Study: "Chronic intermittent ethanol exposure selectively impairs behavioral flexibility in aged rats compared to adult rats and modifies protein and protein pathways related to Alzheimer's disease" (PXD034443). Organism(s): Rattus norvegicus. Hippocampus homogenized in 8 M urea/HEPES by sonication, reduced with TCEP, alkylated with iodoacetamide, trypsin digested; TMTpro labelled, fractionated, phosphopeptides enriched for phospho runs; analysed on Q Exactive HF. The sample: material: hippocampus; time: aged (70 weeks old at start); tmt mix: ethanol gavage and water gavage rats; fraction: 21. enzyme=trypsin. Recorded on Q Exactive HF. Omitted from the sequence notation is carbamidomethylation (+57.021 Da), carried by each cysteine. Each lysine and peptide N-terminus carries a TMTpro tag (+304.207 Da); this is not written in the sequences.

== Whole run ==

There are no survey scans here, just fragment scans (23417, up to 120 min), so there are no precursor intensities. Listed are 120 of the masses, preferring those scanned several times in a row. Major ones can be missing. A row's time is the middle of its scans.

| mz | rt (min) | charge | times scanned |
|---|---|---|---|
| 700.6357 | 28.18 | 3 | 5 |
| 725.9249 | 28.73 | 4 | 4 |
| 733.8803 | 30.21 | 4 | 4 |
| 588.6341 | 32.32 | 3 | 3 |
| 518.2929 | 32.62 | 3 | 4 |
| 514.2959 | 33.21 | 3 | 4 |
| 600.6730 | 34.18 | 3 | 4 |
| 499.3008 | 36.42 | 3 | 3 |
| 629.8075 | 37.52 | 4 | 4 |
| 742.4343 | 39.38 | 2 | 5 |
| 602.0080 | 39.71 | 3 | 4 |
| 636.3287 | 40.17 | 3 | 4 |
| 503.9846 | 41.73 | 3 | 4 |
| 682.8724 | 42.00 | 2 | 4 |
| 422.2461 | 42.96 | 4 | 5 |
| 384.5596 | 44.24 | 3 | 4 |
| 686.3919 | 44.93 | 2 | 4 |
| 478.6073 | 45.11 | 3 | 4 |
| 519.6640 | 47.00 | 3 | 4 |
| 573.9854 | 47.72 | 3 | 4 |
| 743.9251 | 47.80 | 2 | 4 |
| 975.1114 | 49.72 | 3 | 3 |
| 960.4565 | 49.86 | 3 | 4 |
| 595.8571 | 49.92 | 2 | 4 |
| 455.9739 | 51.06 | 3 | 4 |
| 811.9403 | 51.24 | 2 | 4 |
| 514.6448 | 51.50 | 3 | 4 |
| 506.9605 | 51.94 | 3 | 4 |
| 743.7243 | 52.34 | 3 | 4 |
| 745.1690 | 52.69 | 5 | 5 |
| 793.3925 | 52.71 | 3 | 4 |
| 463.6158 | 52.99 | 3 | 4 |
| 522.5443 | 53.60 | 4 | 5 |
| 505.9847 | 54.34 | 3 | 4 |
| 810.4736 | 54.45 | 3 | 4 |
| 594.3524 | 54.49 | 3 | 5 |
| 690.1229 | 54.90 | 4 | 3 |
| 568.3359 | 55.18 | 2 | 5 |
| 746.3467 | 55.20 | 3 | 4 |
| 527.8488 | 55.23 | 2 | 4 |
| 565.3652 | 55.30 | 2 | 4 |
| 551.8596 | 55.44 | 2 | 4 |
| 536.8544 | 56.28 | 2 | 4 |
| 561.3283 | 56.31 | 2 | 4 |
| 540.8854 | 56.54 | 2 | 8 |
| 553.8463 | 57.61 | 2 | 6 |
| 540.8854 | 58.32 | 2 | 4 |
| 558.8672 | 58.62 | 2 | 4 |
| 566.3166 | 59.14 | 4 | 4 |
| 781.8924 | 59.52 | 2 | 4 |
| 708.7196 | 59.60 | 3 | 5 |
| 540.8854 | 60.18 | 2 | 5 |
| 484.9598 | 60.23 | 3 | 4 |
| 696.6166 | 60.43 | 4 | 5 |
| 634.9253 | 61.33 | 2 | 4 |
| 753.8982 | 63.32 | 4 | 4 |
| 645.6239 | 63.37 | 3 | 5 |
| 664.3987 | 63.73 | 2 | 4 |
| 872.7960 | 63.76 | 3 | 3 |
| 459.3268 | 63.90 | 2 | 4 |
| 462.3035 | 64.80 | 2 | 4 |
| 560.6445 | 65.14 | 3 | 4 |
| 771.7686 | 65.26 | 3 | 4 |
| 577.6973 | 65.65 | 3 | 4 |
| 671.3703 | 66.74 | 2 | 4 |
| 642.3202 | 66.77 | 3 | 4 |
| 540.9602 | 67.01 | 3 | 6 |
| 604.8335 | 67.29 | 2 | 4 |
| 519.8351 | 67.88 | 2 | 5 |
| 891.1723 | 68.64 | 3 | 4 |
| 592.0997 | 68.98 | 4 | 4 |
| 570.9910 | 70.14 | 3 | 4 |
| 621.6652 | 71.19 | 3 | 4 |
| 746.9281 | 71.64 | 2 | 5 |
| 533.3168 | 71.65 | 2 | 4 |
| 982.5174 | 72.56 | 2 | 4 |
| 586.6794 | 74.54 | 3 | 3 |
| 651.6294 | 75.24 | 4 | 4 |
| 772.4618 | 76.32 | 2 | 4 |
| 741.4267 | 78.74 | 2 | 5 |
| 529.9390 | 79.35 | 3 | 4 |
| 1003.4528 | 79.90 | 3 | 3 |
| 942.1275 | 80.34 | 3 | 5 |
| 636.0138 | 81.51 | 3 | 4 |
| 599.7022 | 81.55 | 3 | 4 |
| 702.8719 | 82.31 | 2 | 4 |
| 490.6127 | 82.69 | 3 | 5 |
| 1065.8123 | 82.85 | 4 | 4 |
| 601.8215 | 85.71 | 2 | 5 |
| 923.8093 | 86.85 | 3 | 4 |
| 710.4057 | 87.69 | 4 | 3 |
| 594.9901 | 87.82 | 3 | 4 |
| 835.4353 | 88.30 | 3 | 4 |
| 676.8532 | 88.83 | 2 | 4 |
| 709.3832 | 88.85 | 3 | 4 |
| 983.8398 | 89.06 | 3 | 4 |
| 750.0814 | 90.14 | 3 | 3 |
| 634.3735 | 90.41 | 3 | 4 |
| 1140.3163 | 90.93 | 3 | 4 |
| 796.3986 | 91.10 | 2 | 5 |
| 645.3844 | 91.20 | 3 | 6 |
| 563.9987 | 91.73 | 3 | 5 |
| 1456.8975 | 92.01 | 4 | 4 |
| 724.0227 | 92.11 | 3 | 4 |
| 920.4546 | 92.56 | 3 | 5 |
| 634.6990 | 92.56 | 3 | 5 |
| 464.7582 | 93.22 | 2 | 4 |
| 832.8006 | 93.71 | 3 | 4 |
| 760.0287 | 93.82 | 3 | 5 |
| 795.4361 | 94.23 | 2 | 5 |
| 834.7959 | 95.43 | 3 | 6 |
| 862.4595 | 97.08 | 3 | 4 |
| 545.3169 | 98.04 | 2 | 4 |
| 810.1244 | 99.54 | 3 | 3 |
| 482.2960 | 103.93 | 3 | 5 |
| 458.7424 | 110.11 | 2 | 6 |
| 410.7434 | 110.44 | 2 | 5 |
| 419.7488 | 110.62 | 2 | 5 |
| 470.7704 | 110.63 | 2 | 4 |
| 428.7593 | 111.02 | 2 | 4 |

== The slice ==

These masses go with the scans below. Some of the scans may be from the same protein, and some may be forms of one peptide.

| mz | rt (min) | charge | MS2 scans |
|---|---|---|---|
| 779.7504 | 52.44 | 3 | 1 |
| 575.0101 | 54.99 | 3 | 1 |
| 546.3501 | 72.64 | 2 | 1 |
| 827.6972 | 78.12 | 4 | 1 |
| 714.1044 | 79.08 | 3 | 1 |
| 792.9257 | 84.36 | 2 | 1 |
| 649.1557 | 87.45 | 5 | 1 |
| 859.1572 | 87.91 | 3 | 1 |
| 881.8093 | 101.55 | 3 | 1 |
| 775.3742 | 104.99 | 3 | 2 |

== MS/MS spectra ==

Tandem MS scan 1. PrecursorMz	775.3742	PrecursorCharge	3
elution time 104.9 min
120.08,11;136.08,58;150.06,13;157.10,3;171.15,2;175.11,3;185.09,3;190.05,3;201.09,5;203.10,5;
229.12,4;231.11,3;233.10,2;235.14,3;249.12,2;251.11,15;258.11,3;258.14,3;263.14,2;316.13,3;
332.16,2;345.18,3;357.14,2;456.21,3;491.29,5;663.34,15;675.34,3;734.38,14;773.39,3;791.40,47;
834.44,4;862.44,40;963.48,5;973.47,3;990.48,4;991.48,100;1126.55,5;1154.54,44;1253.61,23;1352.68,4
Peaks accounted for: 150.06 is y1 +M, 251.11 is y2 +T, 491.29 is b1 +W, 663.34 is b3 +GD, 734.38 is b4 +A, 791.40 is b5 +G, 862.44 is b6 +A, 991.48 is b7 +E, 1154.54 is b8 +Y, 1253.61 is b9 +V, 1352.68 is b10 +V, 233.10 is y2-H2O, 773.39 is b5-H2O, 973.47 is b7-H2O, 834.44 is a6, 963.48 is a7, 1126.55 is a8, 157.10 is int. GV, 175.11 is int. TT-CO, 185.09 is int. TT-H2O, 201.09 is int. AE, 203.10 is int. TT, 229.12 is int. VE, 231.11 is int. FT-H2O, 235.14 is int. YV-CO, 249.12 is int. FT, 258.11 is int. GAE, 258.14 is int. TGV, 263.14 is int. YV, 345.18 is int. STGV, 120.08 is imm(F), 136.08 is imm(Y)
Best candidate: WGDAGAEYVVESTGVFTTM 99%

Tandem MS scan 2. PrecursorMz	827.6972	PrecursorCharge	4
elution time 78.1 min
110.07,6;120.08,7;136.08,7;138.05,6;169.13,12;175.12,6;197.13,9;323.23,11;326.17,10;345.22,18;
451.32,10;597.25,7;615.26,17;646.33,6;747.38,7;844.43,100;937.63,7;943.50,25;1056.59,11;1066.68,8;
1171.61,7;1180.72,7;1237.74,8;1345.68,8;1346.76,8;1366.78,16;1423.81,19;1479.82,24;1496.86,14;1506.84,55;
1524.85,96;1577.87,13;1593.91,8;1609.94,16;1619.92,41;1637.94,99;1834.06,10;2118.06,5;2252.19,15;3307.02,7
Peaks accounted for: 175.12 is y1 +R, 345.22 is y3 +GI, 646.33 is y5 +WD, 747.38 is y6 +T, 844.43 is y7 +P, 943.50 is y8 +V, 1056.59 is y9 +I, 1171.61 is y10 +D, 1345.68 is y12 +SS, 937.63 is b3 +TKV, 1066.68 is b4 +E, 1180.72 is b5 +N, 1237.74 is b6 +G, 1366.78 is b7 +E, 1423.81 is b8 +G, 1524.85 is b9 +T, 1637.94 is b10 +I, 1834.06 is b12 +PV, 2252.19 is b16, 1506.84 is b9-H2O, 1619.92 is b10-H2O, 1496.86 is a9, 1609.94 is a10, 169.13 is int. PV-CO, 197.13 is int. PV, 326.17 is int. PVE, 615.26 is int. PVESSD
Best candidate: TKVENGEGTIPVESSDIVPTWDGIR 99%

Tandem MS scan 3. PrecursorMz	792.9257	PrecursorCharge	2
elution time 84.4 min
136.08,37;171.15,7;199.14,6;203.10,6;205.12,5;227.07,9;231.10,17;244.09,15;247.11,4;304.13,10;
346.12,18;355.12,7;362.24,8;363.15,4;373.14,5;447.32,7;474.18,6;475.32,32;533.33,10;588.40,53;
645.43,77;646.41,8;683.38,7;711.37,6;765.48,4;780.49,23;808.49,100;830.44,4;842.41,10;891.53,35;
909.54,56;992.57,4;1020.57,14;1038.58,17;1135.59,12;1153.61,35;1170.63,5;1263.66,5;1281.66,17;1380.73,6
Peaks accounted for: 205.12 is y2 +VS, 362.24 is b1 +G, 475.32 is b2 +I, 588.40 is b3 +L, 645.43 is b4 +G, 808.49 is b5 +Y, 909.54 is b6 +T, 1038.58 is b7 +E, 1153.61 is b8 +D, 1281.66 is b9 +Q, 1380.73 is b10 +V, 891.53 is b6-H2O, 1020.57 is b7-H2O, 1135.59 is b8-H2O, 1263.66 is b9-H2O, 447.32 is a2, 780.49 is a5, 171.15 is int. VV-CO, 199.14 is int. VV, 203.10 is int. TE-CO, 231.10 is int. TE, 244.09 is int. DQ, 346.12 is int. TED, 355.12 is int. EDQ-H2O, 373.14 is int. EDQ, 474.18 is int. TEDQ, 136.08 is imm(Y)
Best candidate: GILGYTEDQVVS 99%

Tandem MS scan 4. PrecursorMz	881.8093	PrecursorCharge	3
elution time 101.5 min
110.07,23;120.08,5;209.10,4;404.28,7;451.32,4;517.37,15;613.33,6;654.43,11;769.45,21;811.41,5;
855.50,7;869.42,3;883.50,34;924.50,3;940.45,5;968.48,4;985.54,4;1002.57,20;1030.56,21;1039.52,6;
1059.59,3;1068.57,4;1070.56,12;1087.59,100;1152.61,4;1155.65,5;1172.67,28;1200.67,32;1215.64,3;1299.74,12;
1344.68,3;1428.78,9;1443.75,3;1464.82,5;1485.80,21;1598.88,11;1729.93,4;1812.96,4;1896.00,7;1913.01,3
Peaks accounted for: 613.33 is y6, 1215.64 is y12, 1344.68 is y13 +E, 1443.75 is y14 +V, 404.28 is b1 +V, 517.37 is b2 +I, 654.43 is b3 +H, 769.45 is b4 +D, 883.50 is b5 +N, 1030.56 is b6 +F, 1087.59 is b7 +G, 1200.67 is b8 +I, 1299.74 is b9 +V, 1428.78 is b10 +E, 1485.80 is b11 +G, 1598.88 is b12 +L, 1729.93 is b13 +M, 1070.56 is b7-NH3, 1812.96 is b14-H2O, 855.50 is a5, 1002.57 is a6, 1059.59 is a7, 1172.67 is a8, 209.10 is int. HA, 110.07 is imm(H), 120.08 is imm(F)
Best candidate: VIHDNFGIVEGLMTTVHAITAT 99%

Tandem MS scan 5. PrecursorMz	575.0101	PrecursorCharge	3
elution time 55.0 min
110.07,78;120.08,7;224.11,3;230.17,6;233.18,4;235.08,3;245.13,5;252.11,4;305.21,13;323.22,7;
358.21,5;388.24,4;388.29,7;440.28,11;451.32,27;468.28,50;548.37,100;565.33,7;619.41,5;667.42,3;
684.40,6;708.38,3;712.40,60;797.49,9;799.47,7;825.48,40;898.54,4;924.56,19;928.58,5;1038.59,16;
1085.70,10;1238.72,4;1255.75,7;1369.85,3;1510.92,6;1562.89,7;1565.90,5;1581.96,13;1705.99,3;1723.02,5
Peaks accounted for: 451.32 is y1 +K, 548.37 is y2 +P, 799.47 is y4 +NH, 898.54 is y5 +V, 1255.75 is y8 +PFI, 468.28 is b1 +Y, 565.33 is b2 +P, 712.40 is b3 +F, 825.48 is b4 +I, 924.56 is b5 +V, 1038.59 is b6 +N, 667.42 is y3-H2O, 1238.72 is y8-NH3, 440.28 is a1, 684.40 is a3, 797.49 is a4, 1723.02 is precursor, 224.11 is int. NH-CO, 245.13 is int. PF, 252.11 is int. NH, 358.21 is int. PFI, 708.38 is int. PFIVNH, 110.07 is imm(H), 120.08 is imm(F), 305.21 is tag ion
Best candidate: YPFIVNHPK 99%

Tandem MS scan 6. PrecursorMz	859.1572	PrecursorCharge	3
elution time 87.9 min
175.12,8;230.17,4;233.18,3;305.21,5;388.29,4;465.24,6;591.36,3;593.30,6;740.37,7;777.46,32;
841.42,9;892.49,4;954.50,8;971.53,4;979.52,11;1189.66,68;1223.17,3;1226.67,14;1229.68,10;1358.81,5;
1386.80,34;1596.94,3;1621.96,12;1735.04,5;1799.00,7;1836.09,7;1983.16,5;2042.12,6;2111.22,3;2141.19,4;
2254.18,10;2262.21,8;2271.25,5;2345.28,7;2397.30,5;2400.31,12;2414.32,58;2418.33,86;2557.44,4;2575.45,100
Peaks accounted for: 175.12 is y1 +R, 591.36 is y5, 777.46 is y7 +SV, 892.49 is y8 +D, 979.52 is y9 +S, 1189.66 is y11 +PI, 1621.96 is y12 +K, 1735.04 is y13 +L, 1836.09 is y14 +T, 1983.16 is y15 +F, 2111.22 is y16 +Q, 465.24 is b1 +C, 593.30 is b2 +Q, 740.37 is b3 +F, 841.42 is b4 +T, 954.50 is b5 +L, 1386.80 is b6 +K, 1596.94 is b8 +PI, 1799.00 is b10 +SD, 2042.12 is b13 +SVG, 2141.19 is b14 +V, 2271.25 is b15-NH3, 1358.81 is a6, 2575.45 is precursor, 305.21 is tag ion
Best candidate: CQFTLKPISDSVGVFLR 99%

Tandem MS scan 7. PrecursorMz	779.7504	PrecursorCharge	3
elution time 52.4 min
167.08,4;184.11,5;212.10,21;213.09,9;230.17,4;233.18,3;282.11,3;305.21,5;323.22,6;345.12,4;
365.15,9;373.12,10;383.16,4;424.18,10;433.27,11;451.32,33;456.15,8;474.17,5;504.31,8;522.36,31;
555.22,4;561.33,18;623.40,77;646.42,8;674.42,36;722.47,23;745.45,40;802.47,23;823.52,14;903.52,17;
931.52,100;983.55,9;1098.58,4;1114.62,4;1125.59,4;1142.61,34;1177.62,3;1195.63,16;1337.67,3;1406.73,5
Peaks accounted for: 451.32 is y1 +K, 522.36 is y2 +A, 623.40 is y3 +T, 722.47 is y4 +V, 823.52 is y5 +T, 983.55 is y6 +C, 1098.58 is y7 +D, 1195.63 is y8 +P, 1406.73 is y10 +PN, 433.27 is b1 +Q, 504.31 is b2 +A, 561.33 is b3 +G, 674.42 is b4 +L, 745.45 is b5 +A, 802.47 is b6 +G, 931.52 is b7 +E, 1142.61 is b9 +PN, 1177.62 is y8-H2O, 1125.59 is b9-NH3, 1337.67 is b11-NH3, 646.42 is a4, 903.52 is a7, 1114.62 is a9, 184.11 is int. PN-CO, 212.10 is int. PN, 213.09 is int. PD, 373.12 is int. PDC, 424.18 is int. PNPD, 474.17 is int. PDCT, 305.21 is tag ion
Best candidate: QAGLAGEPNPDCTVTAK 99%

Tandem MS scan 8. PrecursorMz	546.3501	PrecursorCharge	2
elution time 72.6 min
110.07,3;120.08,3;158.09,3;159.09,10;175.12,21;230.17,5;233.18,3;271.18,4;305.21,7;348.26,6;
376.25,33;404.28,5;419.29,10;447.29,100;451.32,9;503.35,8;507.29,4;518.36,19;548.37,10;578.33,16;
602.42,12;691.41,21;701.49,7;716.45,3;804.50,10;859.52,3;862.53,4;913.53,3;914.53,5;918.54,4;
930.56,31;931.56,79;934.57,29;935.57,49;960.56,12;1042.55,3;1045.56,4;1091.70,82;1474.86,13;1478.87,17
Peaks accounted for: 175.12 is y1 +R, 716.45 is y6, 376.25 is b1 +A, 507.29 is b2 +M, 578.33 is b3 +A, 691.41 is b4 +I, 804.50 is b5 +L, 158.09 is y1-NH3, 271.18 is y2-NH3, 348.26 is a1, 1091.70 is precursor, 305.21 is tag ion
Best candidate: AMAILLR 99%

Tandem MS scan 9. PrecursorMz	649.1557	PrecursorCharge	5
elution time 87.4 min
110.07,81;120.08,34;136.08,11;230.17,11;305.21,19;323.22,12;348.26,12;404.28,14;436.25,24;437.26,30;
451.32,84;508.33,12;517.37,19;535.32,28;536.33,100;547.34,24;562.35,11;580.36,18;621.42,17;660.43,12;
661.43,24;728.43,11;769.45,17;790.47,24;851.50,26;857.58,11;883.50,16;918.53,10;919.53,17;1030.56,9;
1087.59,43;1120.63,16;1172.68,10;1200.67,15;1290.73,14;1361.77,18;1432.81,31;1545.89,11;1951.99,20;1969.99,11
Peaks accounted for: 451.32 is y1 +K, 404.28 is b1 +V, 517.37 is b2 +I, 769.45 is b4 +HD, 883.50 is b5 +N, 1030.56 is b6 +F, 1087.59 is b7 +G, 1200.67 is b8 +I, 1969.99 is b15, 562.35 is y2-NH3, 1951.99 is b15-H2O, 1172.68 is a8, 110.07 is imm(H), 120.08 is imm(F), 305.21 is tag ion
Best candidate: VIHDNFGIVEGLM(+15.99)TTVHAITATQK + a sodium ion in place of a proton (+21.982 Da) (site open) 40%; alternatively none of these 60%

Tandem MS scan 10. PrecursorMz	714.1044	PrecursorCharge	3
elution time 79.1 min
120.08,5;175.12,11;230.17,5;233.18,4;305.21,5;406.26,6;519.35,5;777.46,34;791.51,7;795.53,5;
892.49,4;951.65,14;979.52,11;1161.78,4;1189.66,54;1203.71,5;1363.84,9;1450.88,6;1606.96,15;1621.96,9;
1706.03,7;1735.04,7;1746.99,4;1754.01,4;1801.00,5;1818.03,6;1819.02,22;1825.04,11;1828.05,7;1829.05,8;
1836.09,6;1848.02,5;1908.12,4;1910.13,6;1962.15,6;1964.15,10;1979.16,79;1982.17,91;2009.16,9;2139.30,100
Against scan 6, this peptide measures about 435.16 Da lighter. The peaks in common include scan 6's y1, y7, y8, y9, y11, y12 and y13. Moved by the same mass: that scan's b4 to 406.26 (b1 here), b5 to 519.35 (b2 here), b6 to 951.65 (b3 here), b8 to 1161.78 (b5 here), b10 to 1363.84 (b7 here).
Peaks accounted for: 175.12 is y1 +R, 777.46 is y7, 892.49 is y8 +D, 979.52 is y9 +S, 1189.66 is y11 +PI, 1621.96 is y12 +K, 1735.04 is y13 +L, 406.26 is b1 +T, 519.35 is b2 +L, 951.65 is b3 +K, 1161.78 is b5 +PI, 1363.84 is b7 +SD, 1450.88 is b8 +S, 1606.96 is b10 +VG, 1706.03 is b11 +V, 1836.09 is b12-NH3, 120.08 is imm(F), 305.21 is tag ion
Best candidate: TLKPISDSVGVFLR 99%

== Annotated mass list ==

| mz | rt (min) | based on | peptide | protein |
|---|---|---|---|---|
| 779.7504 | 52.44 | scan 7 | QAGLAGEPNPDCTVTAK | Hint3 |
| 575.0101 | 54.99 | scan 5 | YPFIVNHPK | Adar |
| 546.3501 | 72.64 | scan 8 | AMAILLR | Adar |
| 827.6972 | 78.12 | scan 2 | TKVENGEGTIPVESSDIVPTWDGIR | Adar |
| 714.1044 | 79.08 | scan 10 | TLKPISDSVGVFLR | Mcu |
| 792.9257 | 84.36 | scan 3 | GILGYTEDQVVS | Gapdh |
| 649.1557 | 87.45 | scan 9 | VIHDNFGIVEGLM(+15.99)TTVHAITATQK, carrying a sodium ion in place of a proton (+21.982 Da) at an undetermined site (only a guess) | Gapdh, if the peptide is right |
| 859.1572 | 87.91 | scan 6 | CQFTLKPISDSVGVFLR | Mcu |
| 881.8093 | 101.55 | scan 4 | VIHDNFGIVEGLMTTVHAITAT | Gapdh |
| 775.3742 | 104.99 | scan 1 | WGDAGAEYVVESTGVFTTM | Gapdh |

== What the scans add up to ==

- Scans 1, 3 and 4: 3 peptides of Glyceraldehyde-3-phosphate dehydrogenase (Gapdh, P04797). These scans cover residues 85-103, 161-182 and 270-281 of its 333 residues. Scan 9 may belong here too.
- Scans 2, 5 and 8: 3 peptides of Double-stranded RNA-specific adenosine deaminase (Adar, P55266). These scans cover residues 515-521, 948-972 and 1043-1051 of its 1175 residues.
- Scans 6 and 10: 2 peptides of Calcium uniporter protein (Mcu, A6K3V1). These scans cover residues 96-112 of its 350 residues.